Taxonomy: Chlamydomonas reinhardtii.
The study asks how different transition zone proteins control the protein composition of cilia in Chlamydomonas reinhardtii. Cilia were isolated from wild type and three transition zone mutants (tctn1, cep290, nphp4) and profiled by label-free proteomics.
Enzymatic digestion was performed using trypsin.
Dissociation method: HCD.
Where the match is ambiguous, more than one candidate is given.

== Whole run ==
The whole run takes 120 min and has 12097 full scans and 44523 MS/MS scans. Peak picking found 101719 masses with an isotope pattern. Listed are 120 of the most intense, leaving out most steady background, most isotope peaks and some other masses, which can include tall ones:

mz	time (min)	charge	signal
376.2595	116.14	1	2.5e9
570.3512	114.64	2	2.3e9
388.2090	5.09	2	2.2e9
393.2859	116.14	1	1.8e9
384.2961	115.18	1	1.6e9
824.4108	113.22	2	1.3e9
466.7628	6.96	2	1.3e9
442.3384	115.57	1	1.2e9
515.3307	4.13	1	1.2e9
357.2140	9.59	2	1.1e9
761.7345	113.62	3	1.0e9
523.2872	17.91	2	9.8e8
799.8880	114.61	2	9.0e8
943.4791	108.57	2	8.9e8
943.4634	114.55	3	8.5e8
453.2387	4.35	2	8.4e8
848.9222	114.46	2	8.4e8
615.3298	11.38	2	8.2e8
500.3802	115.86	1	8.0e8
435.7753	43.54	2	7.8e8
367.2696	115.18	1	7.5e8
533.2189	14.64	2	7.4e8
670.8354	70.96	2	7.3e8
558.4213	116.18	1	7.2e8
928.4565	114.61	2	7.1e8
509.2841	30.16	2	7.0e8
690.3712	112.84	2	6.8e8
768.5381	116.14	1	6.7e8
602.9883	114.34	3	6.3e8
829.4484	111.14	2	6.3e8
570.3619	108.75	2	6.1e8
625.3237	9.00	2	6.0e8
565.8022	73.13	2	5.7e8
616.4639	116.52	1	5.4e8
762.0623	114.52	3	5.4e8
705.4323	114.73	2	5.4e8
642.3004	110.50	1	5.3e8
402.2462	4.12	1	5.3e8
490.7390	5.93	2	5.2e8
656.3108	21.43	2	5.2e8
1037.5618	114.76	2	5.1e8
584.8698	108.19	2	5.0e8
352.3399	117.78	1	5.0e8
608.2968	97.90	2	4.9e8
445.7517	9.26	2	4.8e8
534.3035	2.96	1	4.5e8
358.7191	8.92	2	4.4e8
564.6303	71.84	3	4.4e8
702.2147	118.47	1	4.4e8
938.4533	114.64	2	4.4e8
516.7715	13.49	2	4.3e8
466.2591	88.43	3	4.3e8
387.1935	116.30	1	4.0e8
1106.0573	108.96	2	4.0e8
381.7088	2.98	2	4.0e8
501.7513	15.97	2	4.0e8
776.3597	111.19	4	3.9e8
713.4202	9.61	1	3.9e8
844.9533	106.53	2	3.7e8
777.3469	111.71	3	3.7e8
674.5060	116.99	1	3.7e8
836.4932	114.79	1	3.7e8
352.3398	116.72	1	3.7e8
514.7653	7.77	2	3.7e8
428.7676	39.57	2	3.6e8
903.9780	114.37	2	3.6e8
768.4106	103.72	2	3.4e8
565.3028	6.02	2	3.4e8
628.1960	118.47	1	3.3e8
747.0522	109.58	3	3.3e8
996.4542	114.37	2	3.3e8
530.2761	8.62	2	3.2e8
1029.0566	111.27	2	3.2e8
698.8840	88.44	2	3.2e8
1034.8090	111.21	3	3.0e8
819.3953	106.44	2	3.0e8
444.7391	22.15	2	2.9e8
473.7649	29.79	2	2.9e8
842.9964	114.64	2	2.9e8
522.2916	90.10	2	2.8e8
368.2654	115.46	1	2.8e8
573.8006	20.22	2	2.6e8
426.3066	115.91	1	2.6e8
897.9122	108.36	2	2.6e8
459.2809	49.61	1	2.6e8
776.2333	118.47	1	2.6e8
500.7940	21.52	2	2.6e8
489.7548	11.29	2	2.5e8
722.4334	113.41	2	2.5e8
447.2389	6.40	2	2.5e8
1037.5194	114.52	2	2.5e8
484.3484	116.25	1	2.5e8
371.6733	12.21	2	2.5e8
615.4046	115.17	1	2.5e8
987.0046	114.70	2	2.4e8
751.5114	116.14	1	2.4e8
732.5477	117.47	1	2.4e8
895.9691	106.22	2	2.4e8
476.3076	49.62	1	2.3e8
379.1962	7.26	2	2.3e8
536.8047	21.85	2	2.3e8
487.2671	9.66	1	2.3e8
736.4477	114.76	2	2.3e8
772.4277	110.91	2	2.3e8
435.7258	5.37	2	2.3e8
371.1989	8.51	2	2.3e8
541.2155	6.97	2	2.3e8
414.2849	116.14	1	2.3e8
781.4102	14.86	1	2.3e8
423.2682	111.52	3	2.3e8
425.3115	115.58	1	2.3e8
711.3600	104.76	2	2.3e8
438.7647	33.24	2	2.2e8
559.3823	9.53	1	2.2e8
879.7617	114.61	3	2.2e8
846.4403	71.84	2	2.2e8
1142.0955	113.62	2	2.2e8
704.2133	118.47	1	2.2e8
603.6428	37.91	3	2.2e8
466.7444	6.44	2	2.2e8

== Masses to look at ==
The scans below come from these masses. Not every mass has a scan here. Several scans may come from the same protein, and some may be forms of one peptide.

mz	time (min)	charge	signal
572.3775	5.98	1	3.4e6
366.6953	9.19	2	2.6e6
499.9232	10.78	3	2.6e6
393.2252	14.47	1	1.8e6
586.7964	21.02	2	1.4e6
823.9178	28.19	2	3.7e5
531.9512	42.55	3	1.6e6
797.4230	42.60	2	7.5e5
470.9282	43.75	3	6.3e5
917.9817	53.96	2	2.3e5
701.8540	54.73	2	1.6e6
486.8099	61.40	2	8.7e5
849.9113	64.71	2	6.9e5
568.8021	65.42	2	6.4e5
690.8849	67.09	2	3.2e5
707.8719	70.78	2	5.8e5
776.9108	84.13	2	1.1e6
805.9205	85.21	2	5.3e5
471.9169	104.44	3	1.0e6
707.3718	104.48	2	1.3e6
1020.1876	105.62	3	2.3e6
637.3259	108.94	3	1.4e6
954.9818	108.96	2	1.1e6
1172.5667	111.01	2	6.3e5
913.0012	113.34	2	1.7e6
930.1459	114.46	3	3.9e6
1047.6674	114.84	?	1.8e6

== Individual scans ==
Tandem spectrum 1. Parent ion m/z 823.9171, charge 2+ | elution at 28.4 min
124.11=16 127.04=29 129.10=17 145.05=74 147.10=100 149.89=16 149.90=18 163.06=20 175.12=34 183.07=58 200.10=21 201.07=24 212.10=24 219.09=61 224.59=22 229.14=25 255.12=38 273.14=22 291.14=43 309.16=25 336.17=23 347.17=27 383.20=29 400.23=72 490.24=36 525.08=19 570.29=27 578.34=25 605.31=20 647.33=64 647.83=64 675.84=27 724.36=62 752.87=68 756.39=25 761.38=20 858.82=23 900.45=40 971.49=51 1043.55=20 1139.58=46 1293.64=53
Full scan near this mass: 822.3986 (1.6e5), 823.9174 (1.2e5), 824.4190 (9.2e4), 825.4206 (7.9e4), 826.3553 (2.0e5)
Explained peaks: 175.12 y1; 400.23 y3; 756.39 y7; 900.45 y9; 971.49 y10; 1139.58 y12; 570.29 y12++; 1293.64 y14; 647.33 y14++; 675.84 y15++; 724.36 y16++; 752.87 y17++; 200.10 b3; 605.31 b8; 383.20 y3-NH3; 336.17 b5-H2O; 490.24 b7-H2O; 212.10 internal GPG; 309.16 internal GPGP; 647.83 y14++ isotope
Proposed sequence: AAGPGPGPAAGSVAGEPQR [0.99]
From: Uncharacterized protein (CHLRE_13g563006v5, A0A2K3CZ20)

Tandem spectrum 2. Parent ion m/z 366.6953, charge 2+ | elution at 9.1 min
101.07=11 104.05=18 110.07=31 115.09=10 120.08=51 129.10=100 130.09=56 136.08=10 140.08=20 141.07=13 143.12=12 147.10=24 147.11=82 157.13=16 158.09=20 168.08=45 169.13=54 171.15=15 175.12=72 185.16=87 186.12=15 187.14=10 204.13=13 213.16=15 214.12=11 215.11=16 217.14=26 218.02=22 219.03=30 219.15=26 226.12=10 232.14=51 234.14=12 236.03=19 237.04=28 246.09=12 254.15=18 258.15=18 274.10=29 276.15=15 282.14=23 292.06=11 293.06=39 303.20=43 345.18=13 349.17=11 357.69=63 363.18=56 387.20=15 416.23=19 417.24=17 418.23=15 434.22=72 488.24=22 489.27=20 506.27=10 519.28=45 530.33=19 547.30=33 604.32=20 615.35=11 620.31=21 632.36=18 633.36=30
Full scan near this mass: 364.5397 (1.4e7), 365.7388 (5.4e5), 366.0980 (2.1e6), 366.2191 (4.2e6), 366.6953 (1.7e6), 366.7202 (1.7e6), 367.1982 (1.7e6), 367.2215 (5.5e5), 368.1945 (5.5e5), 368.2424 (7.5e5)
Explained peaks: 175.12 y1; 232.14 y2; 363.18 y3; 434.22 y4; 547.30 y5; 604.32 y6; 215.11 y2-NH3; 168.08 b2-H2O; 282.14 b3-NH3; 101.07 a1; 158.09 a2; 357.69 precursor-H2O++; 104.05 Imm-M
Proposed sequence: QGLAMGR [0.99]
From: Cilia- and flagella-associated protein 74 (CFAP74, D4P3R7)

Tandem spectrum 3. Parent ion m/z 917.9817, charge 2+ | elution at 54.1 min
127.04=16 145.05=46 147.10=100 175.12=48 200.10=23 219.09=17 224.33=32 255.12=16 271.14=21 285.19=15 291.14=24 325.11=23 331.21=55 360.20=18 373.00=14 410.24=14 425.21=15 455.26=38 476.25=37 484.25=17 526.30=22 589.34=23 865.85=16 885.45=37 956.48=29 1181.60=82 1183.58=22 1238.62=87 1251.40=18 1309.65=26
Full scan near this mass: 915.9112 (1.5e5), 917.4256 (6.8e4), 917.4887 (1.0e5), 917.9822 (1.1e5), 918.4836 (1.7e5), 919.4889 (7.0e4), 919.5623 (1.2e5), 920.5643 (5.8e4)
Explained peaks: 175.12 y1; 360.20 y4; 885.45 y11; 956.48 y12; 1181.60 y15; 1238.62 y16; 1309.65 y17; 200.10 b3; 455.26 b6; 526.30 b7; 271.14 internal AAAG
Proposed sequence: GAALAAAAGPGAAPAAGSAAAGGR [0.90]
From: Uncharacterized protein (CHLRE_13g563006v5, A0A2K3CZ20)

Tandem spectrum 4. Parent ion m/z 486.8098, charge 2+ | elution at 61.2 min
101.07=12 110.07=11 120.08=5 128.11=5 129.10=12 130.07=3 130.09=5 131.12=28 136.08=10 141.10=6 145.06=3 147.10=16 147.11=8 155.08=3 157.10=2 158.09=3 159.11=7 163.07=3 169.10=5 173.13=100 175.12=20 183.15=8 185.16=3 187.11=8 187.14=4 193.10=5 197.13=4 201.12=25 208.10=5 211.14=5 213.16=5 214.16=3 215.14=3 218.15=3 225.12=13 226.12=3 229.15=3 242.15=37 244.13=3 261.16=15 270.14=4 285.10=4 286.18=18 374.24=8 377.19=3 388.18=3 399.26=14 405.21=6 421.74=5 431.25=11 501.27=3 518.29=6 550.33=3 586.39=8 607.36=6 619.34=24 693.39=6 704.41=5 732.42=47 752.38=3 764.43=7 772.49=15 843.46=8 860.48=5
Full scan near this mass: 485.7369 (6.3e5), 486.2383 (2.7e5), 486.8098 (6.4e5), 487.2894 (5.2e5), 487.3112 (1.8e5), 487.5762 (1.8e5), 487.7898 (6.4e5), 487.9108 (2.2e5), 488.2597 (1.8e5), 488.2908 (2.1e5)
Explained peaks: 147.11 y1; 261.16 y2; 374.24 y3; 586.39 y5; 772.49 y7; 201.12 b2; 129.10 y1-H2O; 130.09 y1-NH3; 244.13 y2-NH3; 270.14 b3-H2O; 173.13 a2; 286.18 internal VSV; 399.26 internal SVVL
Proposed sequence: TVSVVLINK [0.99]
From: Cilia- and flagella-associated protein 74 (CFAP74, D4P3R7)
Apparently also in the isolation window: LQITLTER/2 at m/z 487.29, with 175.12 y1; 242.15 b2; 405.21 y3; 518.29 y4; 619.34 y5; 732.42 y6; 860.48 y7

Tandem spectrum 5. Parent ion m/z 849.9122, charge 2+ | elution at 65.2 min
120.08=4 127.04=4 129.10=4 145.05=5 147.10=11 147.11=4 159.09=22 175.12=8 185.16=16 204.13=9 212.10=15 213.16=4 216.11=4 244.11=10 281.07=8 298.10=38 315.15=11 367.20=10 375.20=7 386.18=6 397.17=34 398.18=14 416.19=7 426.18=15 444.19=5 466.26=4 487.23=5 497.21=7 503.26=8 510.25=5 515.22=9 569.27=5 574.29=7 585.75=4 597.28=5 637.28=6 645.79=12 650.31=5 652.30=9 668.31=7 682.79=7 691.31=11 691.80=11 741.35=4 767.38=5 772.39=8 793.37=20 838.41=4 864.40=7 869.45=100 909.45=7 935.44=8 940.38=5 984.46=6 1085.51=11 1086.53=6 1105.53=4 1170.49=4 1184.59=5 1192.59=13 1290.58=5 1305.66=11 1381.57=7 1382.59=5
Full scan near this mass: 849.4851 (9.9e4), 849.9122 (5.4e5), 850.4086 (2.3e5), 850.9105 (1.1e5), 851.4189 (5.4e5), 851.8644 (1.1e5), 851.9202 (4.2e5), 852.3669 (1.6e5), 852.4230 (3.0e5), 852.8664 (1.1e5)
Explained peaks: 147.11 y1; 204.13 y2; 375.20 y5; 503.26 y7; 574.29 y8; 772.39 y10; 869.45 y11; 984.46 y12; 1085.51 y13; 1184.59 y14; 444.19 b4; 515.22 b5; 129.10 y1-H2O; 741.35 y17-NH3++; 426.18 b4-H2O; 497.21 b5-H2O; 416.19 a4; 487.23 a5; 315.15 internal AGW; 367.20 internal PPTA; 386.18 internal AGWA; 159.09 Imm-W
Proposed sequence: EAGWAVTDPPTAGAGGGGK [0.99]
From: Cilia- and flagella-associated protein 74 (CFAP74, D4P3R7)

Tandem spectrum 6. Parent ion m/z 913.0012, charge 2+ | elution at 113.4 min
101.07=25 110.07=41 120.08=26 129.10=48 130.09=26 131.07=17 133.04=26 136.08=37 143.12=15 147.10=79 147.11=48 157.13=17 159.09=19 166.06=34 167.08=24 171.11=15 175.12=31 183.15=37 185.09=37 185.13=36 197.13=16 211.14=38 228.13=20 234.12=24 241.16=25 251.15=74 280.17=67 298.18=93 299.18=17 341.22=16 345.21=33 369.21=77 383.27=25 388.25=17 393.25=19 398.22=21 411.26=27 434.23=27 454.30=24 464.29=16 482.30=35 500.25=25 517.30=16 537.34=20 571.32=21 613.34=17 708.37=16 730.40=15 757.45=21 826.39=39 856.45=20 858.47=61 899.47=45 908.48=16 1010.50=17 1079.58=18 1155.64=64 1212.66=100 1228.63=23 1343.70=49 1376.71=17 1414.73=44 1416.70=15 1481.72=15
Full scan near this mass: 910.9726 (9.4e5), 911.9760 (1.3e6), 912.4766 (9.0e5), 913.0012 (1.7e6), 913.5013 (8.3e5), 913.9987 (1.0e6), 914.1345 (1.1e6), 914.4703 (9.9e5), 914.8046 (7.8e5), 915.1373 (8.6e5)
Explained peaks: 147.11 y1; 388.25 y3; 517.30 y4; 858.47 y8; 1155.64 y11; 1212.66 y12; 1343.70 y13; 1414.73 y14; 856.45 y17++; 211.14 b2; 298.18 b3; 411.26 b4; 613.34 b6; 129.10 y1-H2O; 130.09 y1-NH3; 280.17 b3-H2O; 393.25 b4-H2O; 464.29 b5-H2O; 183.15 a2; 383.27 a4; 228.13 internal VGA; 369.21 internal PSLA; 500.25 internal PSLAM; 101.07 Imm-Q
Proposed sequence: LPSLAMGPTVGANVEQLK [0.99]
From: Cilia- and flagella-associated protein 74 (CFAP74, D4P3R7)

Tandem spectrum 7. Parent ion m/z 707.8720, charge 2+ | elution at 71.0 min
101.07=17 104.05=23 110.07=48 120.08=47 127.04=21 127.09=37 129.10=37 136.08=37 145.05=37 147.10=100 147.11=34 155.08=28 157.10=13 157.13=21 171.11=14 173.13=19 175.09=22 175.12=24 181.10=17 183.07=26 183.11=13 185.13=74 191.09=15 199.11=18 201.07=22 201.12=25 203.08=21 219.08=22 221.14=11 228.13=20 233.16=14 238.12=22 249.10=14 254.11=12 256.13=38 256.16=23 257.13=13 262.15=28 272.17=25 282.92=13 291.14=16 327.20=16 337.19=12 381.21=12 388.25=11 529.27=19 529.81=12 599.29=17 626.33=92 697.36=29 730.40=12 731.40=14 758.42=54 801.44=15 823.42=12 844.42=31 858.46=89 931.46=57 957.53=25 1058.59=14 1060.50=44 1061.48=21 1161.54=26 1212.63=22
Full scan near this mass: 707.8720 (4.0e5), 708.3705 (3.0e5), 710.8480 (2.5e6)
Against scan 6, the neutral mass is about 410.26 Da lighter. Recurring here: scan 6's y1, y3 and y8. Moved by the same mass: scan 6's b6 to 203.08 (b2 here).
Explained peaks: 147.11 y1; 388.25 y3; 730.40 y6; 801.44 y7; 858.46 y8; 957.53 y9; 1058.59 y10; 203.08 b2; 129.10 y1-H2O; 175.09 a2; 101.07 Imm-Q; 104.05 Imm-M
Proposed sequence: AMGPTVGANVEQLK [0.99]
From: Cilia- and flagella-associated protein 74 (CFAP74, D4P3R7)

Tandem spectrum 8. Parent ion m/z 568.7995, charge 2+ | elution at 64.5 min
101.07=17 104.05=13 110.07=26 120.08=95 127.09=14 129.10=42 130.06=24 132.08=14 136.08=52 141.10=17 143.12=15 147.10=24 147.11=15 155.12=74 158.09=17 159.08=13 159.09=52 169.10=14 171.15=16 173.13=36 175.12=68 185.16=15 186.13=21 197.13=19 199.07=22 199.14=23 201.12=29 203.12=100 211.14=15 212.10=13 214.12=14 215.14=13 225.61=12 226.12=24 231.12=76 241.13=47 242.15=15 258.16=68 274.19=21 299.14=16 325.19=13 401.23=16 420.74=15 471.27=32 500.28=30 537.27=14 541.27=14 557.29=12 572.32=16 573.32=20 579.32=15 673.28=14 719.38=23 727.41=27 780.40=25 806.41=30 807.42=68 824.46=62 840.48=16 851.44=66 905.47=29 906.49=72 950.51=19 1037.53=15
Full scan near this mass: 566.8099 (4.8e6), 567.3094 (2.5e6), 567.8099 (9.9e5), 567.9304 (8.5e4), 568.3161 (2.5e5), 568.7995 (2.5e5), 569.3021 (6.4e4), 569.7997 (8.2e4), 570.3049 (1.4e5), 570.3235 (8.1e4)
Explained peaks: 175.12 y1; 471.27 y4; 572.32 y5; 719.38 y6; 806.41 y7; 905.47 y8; 231.12 b2; 158.09 y1-NH3; 203.12 a2; 101.07 Imm-Q; 104.05 Imm-M; 120.08 Imm-F; 573.32 y5 isotope; 807.42 y7 isotope
Proposed sequence: VMVSFTPQAR selected as M+1 [0.90]
From: Cilia- and flagella-associated protein 74 (CFAP74, D4P3R7)

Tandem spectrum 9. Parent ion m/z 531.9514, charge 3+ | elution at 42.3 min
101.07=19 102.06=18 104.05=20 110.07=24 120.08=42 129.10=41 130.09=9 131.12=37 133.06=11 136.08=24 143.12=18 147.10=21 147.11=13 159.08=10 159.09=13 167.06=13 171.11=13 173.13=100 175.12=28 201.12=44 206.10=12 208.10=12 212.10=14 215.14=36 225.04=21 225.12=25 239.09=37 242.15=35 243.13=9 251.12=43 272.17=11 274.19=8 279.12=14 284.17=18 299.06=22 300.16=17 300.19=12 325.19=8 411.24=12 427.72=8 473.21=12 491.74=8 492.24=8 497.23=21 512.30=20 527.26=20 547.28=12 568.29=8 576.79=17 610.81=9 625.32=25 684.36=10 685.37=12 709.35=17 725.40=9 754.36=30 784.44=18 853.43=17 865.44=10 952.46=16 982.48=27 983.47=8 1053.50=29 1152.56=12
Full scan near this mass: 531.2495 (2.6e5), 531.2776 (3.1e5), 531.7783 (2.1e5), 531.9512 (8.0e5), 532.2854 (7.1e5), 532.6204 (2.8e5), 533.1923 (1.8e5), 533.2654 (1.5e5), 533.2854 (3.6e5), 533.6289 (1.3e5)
Explained peaks: 175.12 y1; 568.29 y4; 625.32 y5; 754.36 y6; 853.43 y7; 982.48 y8; 491.74 y8++; 1053.50 y9; 527.26 y9++; 1152.56 y10; 576.79 y10++; 242.15 b2; 225.12 b2-NH3; 325.19 b3-H2O; 300.16 internal VAE; 300.19 internal TVV; 101.07 Imm-Q; 102.06 Imm-E; 110.07 Imm-H; 492.24 y8++ isotope
Proposed sequence: LQTVVAEVEGHQQR [0.99]
From: Cilia- and flagella-associated protein 74 (CFAP74, D4P3R7)

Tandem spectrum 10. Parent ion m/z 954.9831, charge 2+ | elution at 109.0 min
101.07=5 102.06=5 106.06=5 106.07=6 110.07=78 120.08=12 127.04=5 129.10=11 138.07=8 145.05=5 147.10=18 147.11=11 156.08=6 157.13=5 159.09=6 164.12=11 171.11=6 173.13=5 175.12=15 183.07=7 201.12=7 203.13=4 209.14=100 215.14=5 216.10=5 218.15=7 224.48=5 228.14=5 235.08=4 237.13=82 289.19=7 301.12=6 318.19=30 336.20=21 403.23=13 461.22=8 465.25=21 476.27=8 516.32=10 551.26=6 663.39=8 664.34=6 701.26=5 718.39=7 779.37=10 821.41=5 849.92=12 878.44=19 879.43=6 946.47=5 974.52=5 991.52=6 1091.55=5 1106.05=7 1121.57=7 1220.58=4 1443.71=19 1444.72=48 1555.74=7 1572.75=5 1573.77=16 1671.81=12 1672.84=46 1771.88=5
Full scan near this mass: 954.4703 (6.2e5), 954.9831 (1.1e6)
Explained peaks: 175.12 y1; 476.27 y4; 718.39 y6; 1443.71 y12; 1572.75 y13; 1671.81 y14; 237.13 b2; 336.20 b3; 465.25 b4; 1555.74 y13-NH3; 318.19 b3-H2O; 209.14 a2; 171.11 internal IG; 101.07 Imm-Q; 102.06 Imm-E; 110.07 Imm-H; 1444.72 y12 isotope
Proposed sequence: HVVEPEEEQILEIGMR selected as M+1 [0.90]
From: Cilia- and flagella-associated protein 74 (CFAP74, D4P3R7)

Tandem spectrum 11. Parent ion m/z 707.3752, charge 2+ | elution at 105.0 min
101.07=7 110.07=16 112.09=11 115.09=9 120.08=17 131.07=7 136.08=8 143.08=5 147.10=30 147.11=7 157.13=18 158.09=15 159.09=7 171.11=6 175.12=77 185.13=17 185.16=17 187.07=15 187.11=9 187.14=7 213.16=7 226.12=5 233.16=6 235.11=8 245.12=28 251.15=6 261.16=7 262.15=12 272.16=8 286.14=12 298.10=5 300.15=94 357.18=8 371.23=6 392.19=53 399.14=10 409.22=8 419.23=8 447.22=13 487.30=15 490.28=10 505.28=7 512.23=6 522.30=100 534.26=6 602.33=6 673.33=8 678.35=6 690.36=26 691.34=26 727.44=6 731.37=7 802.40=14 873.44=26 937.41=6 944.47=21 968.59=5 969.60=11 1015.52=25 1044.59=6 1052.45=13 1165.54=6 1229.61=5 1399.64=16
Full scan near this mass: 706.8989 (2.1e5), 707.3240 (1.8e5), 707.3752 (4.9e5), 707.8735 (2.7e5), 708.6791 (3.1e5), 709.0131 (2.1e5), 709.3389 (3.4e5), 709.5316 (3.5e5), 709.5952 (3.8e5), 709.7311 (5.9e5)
Explained peaks: 175.12 y1; 487.30 y4; 602.33 y5; 731.37 y6; 802.40 y7; 873.44 y8; 944.47 y9; 1015.52 y10; 1229.61 y12; 185.13 b2; 300.15 b3; 158.09 y1-NH3; 157.13 a2; 272.16 a3; 286.14 internal ADV; 357.18 internal ADVA; 101.07 Imm-Q; 112.09 Imm-R-NH3
Proposed sequence: LADVAAAAEDLAQR [0.99]
From: Cilia- and flagella-associated protein 74 (CFAP74, D4P3R7)

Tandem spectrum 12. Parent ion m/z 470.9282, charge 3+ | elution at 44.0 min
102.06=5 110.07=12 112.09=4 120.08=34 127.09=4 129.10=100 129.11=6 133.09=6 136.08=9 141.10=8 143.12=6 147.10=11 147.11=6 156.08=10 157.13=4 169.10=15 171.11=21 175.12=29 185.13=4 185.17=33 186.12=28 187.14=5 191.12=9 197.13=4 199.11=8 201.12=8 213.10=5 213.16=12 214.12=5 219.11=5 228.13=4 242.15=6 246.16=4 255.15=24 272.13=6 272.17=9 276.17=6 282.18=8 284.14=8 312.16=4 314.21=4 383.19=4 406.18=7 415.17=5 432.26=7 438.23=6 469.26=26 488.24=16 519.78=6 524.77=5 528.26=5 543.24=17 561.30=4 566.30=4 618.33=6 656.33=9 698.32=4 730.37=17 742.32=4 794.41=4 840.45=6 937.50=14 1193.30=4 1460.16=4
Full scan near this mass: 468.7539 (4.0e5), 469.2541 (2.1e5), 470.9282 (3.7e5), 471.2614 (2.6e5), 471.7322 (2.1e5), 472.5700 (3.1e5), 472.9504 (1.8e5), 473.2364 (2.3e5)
Explained peaks: 175.12 y1; 406.18 y3; 543.24 y4; 272.13 y4++; 656.33 y5; 840.45 y7; 937.50 y8; 469.26 y8++; 519.78 y9++; 276.17 b2; 282.18 internal PAL; 110.07 Imm-H; 112.09 Imm-R-NH3; 120.08 Imm-F; 129.11 Imm-R
Proposed sequence: FKPTPALLHAC[Carbamidomethyl]R [0.99]
From: Cilia- and flagella-associated protein 74 (CFAP74, D4P3R7)

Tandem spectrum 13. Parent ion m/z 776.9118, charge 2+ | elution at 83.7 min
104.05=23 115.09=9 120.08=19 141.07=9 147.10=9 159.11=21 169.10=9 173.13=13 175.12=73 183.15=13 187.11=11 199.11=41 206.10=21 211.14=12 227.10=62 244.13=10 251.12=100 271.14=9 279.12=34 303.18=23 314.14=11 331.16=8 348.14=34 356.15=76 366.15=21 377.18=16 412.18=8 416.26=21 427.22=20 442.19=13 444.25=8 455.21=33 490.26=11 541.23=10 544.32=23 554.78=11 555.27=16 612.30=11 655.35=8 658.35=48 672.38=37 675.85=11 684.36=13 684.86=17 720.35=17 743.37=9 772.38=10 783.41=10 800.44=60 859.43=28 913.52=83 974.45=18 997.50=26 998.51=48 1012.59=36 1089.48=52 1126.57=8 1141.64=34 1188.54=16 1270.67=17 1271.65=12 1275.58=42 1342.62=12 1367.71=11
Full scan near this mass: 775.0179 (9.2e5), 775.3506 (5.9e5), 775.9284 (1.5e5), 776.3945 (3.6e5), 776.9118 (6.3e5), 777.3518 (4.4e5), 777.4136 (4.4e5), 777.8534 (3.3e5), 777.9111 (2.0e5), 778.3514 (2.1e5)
Explained peaks: 175.12 y1; 303.18 y2; 416.26 y3; 544.32 y4; 672.38 y5; 800.44 y6; 913.52 y7; 1012.59 y8; 1141.64 y9; 1270.67 y10; 684.36 y11++; 412.18 b5; 541.23 b6; 655.35 y5-NH3; 783.41 y6-NH3; 675.85 y11-NH3++; 356.15 internal PEE; 455.21 internal PEEV; 684.86 y11++ isotope
Proposed sequence: GGAPEEVLQQQLQR [0.99]
From: Cilia- and flagella-associated protein 74 (CFAP74, D4P3R7)
Apparently also in the isolation window: MFSVDDSNPALSDR/2 at m/z 777.35, with 279.12 b2; 366.15 b3; 377.18 y3; 490.26 y4; 658.35 y6; 859.43 y8; 1089.48 y10; 1275.58 y12

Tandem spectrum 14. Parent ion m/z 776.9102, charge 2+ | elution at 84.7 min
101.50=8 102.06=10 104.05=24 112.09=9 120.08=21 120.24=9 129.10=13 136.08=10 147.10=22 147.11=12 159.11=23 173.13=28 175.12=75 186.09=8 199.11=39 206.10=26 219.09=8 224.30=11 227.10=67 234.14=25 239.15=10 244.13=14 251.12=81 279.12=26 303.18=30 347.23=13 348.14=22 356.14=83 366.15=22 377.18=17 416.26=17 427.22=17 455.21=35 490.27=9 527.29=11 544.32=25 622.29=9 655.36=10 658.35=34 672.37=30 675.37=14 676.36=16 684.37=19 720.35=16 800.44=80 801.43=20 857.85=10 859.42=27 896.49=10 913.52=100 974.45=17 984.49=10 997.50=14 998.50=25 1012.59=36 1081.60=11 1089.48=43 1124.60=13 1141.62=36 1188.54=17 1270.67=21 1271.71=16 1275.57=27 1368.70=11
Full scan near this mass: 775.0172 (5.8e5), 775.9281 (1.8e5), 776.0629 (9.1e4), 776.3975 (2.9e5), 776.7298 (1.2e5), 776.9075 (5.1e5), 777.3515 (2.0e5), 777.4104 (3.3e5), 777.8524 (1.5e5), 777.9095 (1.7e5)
The same precursor as scan 13. The peaks in common include that scan's y4, y5, y6, y7, y8, y9, y10 and y11++.
Explained peaks: 175.12 y1; 303.18 y2; 416.26 y3; 544.32 y4; 672.37 y5; 800.44 y6; 913.52 y7; 1012.59 y8; 1141.62 y9; 1270.67 y10; 684.37 y11++; 186.09 b3; 527.29 y4-NH3; 655.36 y5-NH3; 896.49 y7-NH3; 1124.60 y9-NH3; 675.37 y11-H2O++; 356.14 internal PEE; 455.21 internal PEEV; 102.06 Imm-E; 112.09 Imm-R-NH3
Proposed sequence: GGAPEEVLQQQLQR [0.99]
From: Cilia- and flagella-associated protein 74 (CFAP74, D4P3R7)

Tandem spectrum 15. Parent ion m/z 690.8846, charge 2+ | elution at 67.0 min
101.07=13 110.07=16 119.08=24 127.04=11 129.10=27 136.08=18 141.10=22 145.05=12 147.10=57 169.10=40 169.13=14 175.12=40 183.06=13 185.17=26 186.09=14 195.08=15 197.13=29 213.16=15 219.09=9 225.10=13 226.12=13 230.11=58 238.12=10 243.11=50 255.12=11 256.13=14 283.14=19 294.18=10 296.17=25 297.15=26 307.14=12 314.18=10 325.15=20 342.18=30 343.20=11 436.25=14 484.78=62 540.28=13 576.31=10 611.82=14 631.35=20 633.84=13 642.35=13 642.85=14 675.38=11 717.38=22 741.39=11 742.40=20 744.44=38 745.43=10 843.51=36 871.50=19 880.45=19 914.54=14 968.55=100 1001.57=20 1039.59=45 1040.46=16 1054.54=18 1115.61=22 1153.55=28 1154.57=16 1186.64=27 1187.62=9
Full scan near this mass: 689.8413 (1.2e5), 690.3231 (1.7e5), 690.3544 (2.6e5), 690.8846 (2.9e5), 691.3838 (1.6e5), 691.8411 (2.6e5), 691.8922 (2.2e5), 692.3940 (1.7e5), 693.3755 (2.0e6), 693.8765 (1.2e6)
Explained peaks: 175.12 y1; 576.31 y5; 675.38 y6; 871.50 y8; 436.25 y8++; 968.55 y9; 484.78 y9++; 1039.59 y10; 186.09 b2; 243.11 b3; 342.18 b4; 225.10 b3-H2O; 325.15 b4-NH3; 314.18 a4; 294.18 internal PPV
Proposed sequence: ANGVAPPVVLSSNR [0.99]
From: Cilia- and flagella-associated protein 74 (CFAP74, D4P3R7)

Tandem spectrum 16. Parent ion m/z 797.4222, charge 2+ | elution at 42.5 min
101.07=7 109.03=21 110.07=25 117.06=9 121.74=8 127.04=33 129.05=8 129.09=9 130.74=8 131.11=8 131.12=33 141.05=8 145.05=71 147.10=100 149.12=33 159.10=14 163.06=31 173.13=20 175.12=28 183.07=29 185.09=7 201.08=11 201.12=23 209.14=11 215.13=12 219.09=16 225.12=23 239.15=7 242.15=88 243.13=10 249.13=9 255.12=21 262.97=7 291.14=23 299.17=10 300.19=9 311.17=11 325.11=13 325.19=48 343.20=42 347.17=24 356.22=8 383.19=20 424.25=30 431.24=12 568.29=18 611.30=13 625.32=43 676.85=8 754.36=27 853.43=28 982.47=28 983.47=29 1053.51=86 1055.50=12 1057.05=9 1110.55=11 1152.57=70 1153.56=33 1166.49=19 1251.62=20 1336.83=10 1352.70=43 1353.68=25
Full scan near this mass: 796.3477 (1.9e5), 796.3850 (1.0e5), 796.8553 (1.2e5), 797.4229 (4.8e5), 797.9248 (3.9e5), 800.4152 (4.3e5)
Same neutral mass as scan 9, at another charge and at about the same time. Recurring here: that scan's y1, y4, y5, y6, y7, y8, y9 and y10.
Explained peaks: 175.12 y1; 431.24 y3; 568.29 y4; 625.32 y5; 754.36 y6; 853.43 y7; 982.47 y8; 1053.51 y9; 1152.57 y10; 1251.62 y11; 1352.70 y12; 676.85 y12++; 242.15 b2; 343.20 b3; 225.12 b2-NH3; 325.19 b3-H2O; 424.25 b4-H2O; 173.13 internal TV-CO; 201.12 internal TV; 300.19 internal TVV; 101.07 Imm-Q; 110.07 Imm-H; 983.47 y8 isotope
Proposed sequence: LQTVVAEVEGHQQR [0.99]
From: Cilia- and flagella-associated protein 74 (CFAP74, D4P3R7)

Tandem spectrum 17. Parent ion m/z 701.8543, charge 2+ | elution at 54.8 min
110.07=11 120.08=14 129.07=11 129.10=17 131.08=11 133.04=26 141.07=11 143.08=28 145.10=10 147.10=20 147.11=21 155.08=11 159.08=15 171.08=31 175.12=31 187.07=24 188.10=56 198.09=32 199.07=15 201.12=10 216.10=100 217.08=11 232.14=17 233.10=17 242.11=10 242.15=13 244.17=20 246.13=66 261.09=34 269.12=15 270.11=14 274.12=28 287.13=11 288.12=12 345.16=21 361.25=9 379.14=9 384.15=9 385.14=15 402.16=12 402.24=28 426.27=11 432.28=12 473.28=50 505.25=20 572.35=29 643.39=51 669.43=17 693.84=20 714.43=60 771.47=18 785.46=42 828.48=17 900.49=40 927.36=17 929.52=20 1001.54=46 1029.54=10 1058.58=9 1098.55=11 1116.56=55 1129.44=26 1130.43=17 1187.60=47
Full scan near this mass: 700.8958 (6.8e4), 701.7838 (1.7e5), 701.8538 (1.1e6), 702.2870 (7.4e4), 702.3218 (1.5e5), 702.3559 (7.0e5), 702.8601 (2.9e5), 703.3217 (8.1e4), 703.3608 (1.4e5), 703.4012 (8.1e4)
Explained peaks: 175.12 y1; 232.14 y2; 402.24 y4; 473.28 y5; 572.35 y6; 643.39 y7; 714.43 y8; 785.46 y9; 900.49 y10; 1001.54 y11; 1116.56 y12; 1187.60 y13; 216.10 b2; 287.13 b3; 402.16 b4; 1098.55 y12-H2O; 198.09 b2-H2O; 199.07 b2-NH3; 269.12 b3-H2O; 270.11 b3-NH3; 384.15 b4-H2O; 385.14 b4-NH3; 188.10 a2; 129.07 internal AG; 143.08 internal AA; 159.08 internal AD-CO; 187.07 internal AD; 217.08 internal DT; 242.15 internal AAV; 288.12 internal TAD
Proposed sequence: NTADTDAAAVAGLGR [0.99]
From: Cilia- and flagella-associated protein 74 (CFAP74, D4P3R7)

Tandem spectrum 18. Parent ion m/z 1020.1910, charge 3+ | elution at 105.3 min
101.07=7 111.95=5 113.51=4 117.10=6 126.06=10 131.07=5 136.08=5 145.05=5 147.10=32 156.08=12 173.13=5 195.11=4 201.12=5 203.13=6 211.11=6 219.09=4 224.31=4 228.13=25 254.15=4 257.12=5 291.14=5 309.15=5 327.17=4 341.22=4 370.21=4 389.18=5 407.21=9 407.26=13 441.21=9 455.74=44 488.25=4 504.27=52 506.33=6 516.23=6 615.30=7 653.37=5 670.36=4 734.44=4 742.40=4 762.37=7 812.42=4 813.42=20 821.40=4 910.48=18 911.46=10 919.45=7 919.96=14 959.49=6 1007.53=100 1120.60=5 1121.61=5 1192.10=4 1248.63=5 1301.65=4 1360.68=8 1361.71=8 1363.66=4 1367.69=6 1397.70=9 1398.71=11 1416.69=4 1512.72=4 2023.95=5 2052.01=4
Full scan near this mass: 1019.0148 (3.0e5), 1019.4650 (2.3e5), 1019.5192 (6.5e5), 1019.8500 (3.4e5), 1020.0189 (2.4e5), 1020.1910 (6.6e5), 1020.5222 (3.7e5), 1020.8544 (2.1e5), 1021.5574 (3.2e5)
Explained peaks: 813.42 y8; 407.21 y8++; 910.48 y9; 455.74 y9++; 1007.53 y10; 504.27 y10++; 1120.60 y11; 1301.65 y25++; 228.13 b2; 341.22 b3; 959.49 b8; 1367.69 b12; 211.11 b2-NH3; 1397.70 b27-H2O++; 195.11 internal PP; 257.12 internal QQ; 370.21 internal QGAL; 101.07 Imm-Q; 136.08 Imm-Y; 1121.61 y11 isotope
Proposed sequence: VQIDYSPRPPVDGEQQGALPPPSAPNTAR selected as M+1 [0.90]
From: Cilia- and flagella-associated protein 74 (CFAP74, D4P3R7)

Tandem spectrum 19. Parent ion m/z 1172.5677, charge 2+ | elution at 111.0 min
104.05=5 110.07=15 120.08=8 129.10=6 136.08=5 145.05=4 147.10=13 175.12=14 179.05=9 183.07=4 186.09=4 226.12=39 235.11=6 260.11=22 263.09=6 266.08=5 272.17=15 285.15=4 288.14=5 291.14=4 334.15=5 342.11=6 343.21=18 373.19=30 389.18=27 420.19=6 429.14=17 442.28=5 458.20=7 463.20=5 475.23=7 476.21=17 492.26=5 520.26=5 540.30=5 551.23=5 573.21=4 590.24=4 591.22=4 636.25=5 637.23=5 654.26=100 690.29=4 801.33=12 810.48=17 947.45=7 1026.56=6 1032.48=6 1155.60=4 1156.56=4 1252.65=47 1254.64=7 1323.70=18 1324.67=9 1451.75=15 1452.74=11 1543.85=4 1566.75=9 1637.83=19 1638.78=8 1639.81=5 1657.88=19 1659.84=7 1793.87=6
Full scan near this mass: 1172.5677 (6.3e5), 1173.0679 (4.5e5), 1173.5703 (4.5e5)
Explained peaks: 175.12 y1; 272.17 y2; 343.21 y3; 442.28 y4; 810.48 y8; 1026.56 y10; 1155.60 y11; 1252.65 y12; 1323.70 y13; 1451.75 y15; 1637.83 y17; 235.11 b2; 420.19 b4; 551.23 b5; 288.14 b3-H2O; 590.24 b6-H2O; 591.22 b6-NH3; 690.29 b7-NH3; 104.05 Imm-M; 120.08 Imm-F
Proposed sequence: SFANMGVADGAAPETDTGPLVAPR [0.99]
From: Cilia- and flagella-associated protein 74 (CFAP74, D4P3R7)

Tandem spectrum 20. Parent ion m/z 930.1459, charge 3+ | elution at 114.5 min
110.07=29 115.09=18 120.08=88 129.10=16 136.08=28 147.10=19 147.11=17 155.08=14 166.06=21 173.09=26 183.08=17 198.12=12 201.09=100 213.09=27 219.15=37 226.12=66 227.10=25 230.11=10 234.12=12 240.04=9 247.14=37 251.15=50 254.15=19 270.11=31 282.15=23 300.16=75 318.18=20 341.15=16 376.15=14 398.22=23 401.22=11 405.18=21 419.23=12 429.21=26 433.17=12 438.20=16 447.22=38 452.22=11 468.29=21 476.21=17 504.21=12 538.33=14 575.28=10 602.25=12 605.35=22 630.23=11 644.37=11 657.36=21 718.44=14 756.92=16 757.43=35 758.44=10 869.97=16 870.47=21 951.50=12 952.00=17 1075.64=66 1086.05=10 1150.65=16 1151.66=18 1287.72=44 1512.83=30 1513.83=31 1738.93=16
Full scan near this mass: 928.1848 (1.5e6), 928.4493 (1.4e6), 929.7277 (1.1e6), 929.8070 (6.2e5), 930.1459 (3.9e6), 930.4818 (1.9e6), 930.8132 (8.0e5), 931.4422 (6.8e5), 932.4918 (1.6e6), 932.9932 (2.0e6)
Explained peaks: 147.11 y1; 468.29 y4; 605.35 y5; 718.44 y6; 1075.64 y9; 538.33 y9++; 1287.72 y11; 644.37 y11++; 1512.83 y13; 756.92 y13++; 1738.93 y15; 869.97 y15++; 951.50 y16++; 1086.05 y19++; 201.09 b2; 300.16 b3; 447.22 b4; 129.10 y1-H2O; 183.08 b2-H2O; 282.15 b3-H2O; 429.21 b4-H2O; 173.09 a2; 419.23 a4; 155.08 internal GP; 198.12 internal PQ-CO; 213.09 internal PD; 219.15 internal VF-CO; 226.12 internal PQ; 227.10 internal PE; 247.14 internal VF; 251.15 internal LH; 270.11 internal GPD; 318.18 internal AVF; 341.15 internal QPD; 376.15 internal PDY; 433.17 internal GPDY; 438.20 internal PQPD; 452.22 internal PEPQ; 602.25 internal PDYPE; 110.07 Imm-H; 120.08 Imm-F; 136.08 Imm-Y; 870.47 y15++ isotope; 952.00 y16++ isotope; 1513.83 y13 isotope
Proposed sequence: EAVFVAGPDYPEPQPDPFLLHHLAK selected as M+1 [0.99]
From: Cilia- and flagella-associated protein 74 (CFAP74, D4P3R7)

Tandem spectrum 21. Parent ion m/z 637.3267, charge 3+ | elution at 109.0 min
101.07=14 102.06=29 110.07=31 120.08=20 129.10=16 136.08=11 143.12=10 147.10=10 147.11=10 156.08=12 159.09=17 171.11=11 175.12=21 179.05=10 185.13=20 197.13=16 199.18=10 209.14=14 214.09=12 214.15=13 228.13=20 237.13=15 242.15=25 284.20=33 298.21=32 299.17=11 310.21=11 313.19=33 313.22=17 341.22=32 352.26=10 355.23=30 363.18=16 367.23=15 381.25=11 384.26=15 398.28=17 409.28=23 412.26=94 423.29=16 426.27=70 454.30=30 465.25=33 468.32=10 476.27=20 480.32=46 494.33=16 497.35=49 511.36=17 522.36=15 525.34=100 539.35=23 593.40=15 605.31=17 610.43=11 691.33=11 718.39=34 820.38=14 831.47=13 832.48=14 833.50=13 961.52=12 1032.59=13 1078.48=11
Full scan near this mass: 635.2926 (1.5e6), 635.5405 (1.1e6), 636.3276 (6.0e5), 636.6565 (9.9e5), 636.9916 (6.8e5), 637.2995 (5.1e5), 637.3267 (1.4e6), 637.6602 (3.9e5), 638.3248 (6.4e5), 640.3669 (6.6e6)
Explained peaks: 175.12 y1; 363.18 y3; 476.27 y4; 605.31 y5; 718.39 y6; 831.47 y7; 237.13 b2; 465.25 b4; 691.33 b6; 820.38 b7; 209.14 a2; 101.07 Imm-Q; 102.06 Imm-E; 110.07 Imm-H; 832.48 y7 isotope
Proposed sequence: HVVEPEEEQILEIGMR selected as M+2 [0.99]
From: Cilia- and flagella-associated protein 74 (CFAP74, D4P3R7)

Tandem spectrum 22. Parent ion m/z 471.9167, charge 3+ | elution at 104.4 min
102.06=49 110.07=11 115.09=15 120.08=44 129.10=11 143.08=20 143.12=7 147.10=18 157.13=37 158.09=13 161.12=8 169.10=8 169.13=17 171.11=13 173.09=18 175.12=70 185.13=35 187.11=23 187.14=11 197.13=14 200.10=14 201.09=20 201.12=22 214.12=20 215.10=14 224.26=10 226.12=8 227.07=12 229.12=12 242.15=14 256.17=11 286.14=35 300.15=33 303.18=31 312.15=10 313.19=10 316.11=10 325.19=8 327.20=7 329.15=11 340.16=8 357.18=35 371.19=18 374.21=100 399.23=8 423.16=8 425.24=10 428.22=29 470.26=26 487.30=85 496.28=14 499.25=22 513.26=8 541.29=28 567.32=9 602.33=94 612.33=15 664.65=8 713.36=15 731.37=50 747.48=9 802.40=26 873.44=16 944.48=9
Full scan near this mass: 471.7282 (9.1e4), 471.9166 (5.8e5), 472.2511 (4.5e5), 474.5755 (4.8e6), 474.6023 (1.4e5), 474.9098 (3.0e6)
The same neutral mass as scan 11, at another charge. Shared peaks include that scan's b3, y1, y4, y5, y6, y7, y8 and y9.
Explained peaks: 175.12 y1; 303.18 y2; 374.21 y3; 487.30 y4; 602.33 y5; 731.37 y6; 802.40 y7; 873.44 y8; 944.48 y9; 185.13 b2; 300.15 b3; 399.23 b4; 470.26 b5; 541.29 b6; 612.33 b7; 158.09 y1-NH3; 713.36 y6-H2O; 357.18 y6-H2O++; 428.22 y8-H2O++; 499.25 y10-H2O++; 157.13 a2; 115.09 internal AA-CO; 143.08 internal AA; 143.12 internal VA-CO; 171.11 internal VA; 173.09 internal AE-CO; 187.11 internal DV-CO; 200.10 internal AQ; 201.09 internal AE; 201.12 internal DL-CO; 214.12 internal AAA; 215.10 internal DV; 229.12 internal DL; 242.15 internal VAA; 286.14 internal ADV; 313.19 internal LAQ; 316.11 internal AED; 102.06 Imm-E
Proposed sequence: LADVAAAAEDLAQR [0.99]
From: Cilia- and flagella-associated protein 74 (CFAP74, D4P3R7)

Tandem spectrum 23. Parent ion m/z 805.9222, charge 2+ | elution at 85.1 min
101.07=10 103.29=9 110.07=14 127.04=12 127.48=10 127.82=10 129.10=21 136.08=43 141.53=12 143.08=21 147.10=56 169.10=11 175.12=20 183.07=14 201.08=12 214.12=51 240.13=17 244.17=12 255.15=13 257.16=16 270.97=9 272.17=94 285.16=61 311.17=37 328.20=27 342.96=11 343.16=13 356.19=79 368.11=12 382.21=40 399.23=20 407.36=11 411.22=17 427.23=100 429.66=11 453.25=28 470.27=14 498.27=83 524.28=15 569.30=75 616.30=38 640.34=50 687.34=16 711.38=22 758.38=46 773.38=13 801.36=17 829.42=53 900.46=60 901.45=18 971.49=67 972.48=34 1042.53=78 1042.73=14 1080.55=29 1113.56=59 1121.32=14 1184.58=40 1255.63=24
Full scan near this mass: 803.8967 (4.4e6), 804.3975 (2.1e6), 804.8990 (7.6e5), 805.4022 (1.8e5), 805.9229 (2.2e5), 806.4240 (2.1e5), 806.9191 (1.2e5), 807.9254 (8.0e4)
Explained peaks: 175.12 y1; 272.17 y2; 616.30 y6; 687.34 y7; 758.38 y8; 829.42 y9; 900.46 y10; 971.49 y11; 1042.53 y12; 1113.56 y13; 1184.58 y14; 1255.63 y15; 143.08 b2; 214.12 b3; 285.16 b4; 356.19 b5; 427.23 b6; 498.27 b7; 569.30 b8; 640.34 b9; 711.38 b10; 255.15 y2-NH3; 257.16 a4; 328.20 a5; 399.23 a6; 470.27 a7
Proposed sequence: AAAAAAAAAAAAAAGASEPR [0.90]
From: Cilia- and flagella-associated protein 74 (CFAP74, D4P3R7)

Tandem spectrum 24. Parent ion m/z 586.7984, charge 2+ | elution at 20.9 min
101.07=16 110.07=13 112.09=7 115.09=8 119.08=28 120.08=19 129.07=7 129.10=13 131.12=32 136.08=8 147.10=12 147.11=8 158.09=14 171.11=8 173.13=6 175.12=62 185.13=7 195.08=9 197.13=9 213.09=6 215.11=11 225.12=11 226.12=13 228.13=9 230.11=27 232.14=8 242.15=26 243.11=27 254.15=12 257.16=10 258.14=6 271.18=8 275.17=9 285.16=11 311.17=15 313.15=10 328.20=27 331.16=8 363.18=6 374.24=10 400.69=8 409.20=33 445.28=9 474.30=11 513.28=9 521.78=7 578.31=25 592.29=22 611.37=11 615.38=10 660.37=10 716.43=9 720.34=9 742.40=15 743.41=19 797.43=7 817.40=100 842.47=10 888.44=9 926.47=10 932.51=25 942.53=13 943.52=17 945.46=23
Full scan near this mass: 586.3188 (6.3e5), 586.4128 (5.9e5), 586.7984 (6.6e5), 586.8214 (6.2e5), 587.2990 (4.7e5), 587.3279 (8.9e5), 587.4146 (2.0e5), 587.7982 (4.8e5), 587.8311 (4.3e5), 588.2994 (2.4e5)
Explained peaks: 175.12 y1; 232.14 y2; 363.18 y3; 592.29 y5; 720.34 y6; 817.40 y7; 409.20 y7++; 888.44 y8; 945.46 y9; 228.13 b3; 285.16 b4; 158.09 y1-NH3; 215.11 y2-NH3; 400.69 y7-NH3++; 257.16 a4; 226.12 internal GAP; 242.15 internal IGA; 101.07 Imm-Q; 112.09 Imm-R-NH3
Proposed sequence: GGIGAPQTQMGR [0.99]
From: Cilia- and flagella-associated protein 74 (CFAP74, D4P3R7)

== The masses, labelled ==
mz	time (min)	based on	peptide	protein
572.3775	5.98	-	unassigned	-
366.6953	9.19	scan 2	QGLAMGR	CFAP74
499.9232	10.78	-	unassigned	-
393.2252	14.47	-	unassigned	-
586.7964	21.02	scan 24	GGIGAPQTQMGR	CFAP74
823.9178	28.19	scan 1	AAGPGPGPAAGSVAGEPQR	Uncharacterized protein (A0A2K3CZ20)
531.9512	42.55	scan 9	LQTVVAEVEGHQQR	CFAP74
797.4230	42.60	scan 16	LQTVVAEVEGHQQR	CFAP74
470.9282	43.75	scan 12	FKPTPALLHAC[Carbamidomethyl]R	CFAP74
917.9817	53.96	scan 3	GAALAAAAGPGAAPAAGSAAAGGR	Uncharacterized protein (A0A2K3CZ20)
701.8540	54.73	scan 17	NTADTDAAAVAGLGR	CFAP74
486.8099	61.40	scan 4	TVSVVLINK	CFAP74
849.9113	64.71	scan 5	EAGWAVTDPPTAGAGGGGK	CFAP74
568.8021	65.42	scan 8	VMVSFTPQAR selected as M+1	CFAP74
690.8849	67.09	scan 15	ANGVAPPVVLSSNR	CFAP74
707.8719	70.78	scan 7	AMGPTVGANVEQLK	CFAP74
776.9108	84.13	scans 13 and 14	GGAPEEVLQQQLQR	CFAP74
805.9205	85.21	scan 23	AAAAAAAAAAAAAAGASEPR	CFAP74
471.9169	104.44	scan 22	LADVAAAAEDLAQR	CFAP74
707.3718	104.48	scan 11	LADVAAAAEDLAQR	CFAP74
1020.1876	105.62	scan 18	VQIDYSPRPPVDGEQQGALPPPSAPNTAR selected as M+1	CFAP74
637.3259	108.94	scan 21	HVVEPEEEQILEIGMR selected as M+2	CFAP74
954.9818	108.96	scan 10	HVVEPEEEQILEIGMR selected as M+1	CFAP74
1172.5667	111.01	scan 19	SFANMGVADGAAPETDTGPLVAPR	CFAP74
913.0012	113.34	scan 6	LPSLAMGPTVGANVEQLK	CFAP74
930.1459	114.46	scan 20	EAVFVAGPDYPEPQPDPFLLHHLAK selected as M+1	CFAP74
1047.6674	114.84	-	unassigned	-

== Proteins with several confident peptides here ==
- Scans 1 and 3: 2 peptides of Uncharacterized protein (CHLRE_13g563006v5, A0A2K3CZ20). These scans cover residues 76-99 and 312-330 of its 710 residues.
- Scans 2, 4, 5, 6, 7, 8, 9, 10, 11, 12, 13, 14, 15, 16, 17, 18, 19, 20, 21, 22, 23 and 24: 18 peptides of Cilia- and flagella-associated protein 74 (CFAP74, D4P3R7). These scans cover residues 89-106, 109-122, 257-270, 472-485, 503-517, 590-601, 797-820, 960-971, 973-988, 1105-1118, 1131-1139, 1173-1201, 1311-1317, 1509-1518, 1663-1687, 1740-1759 and 1807-1825 of its 1940 residues.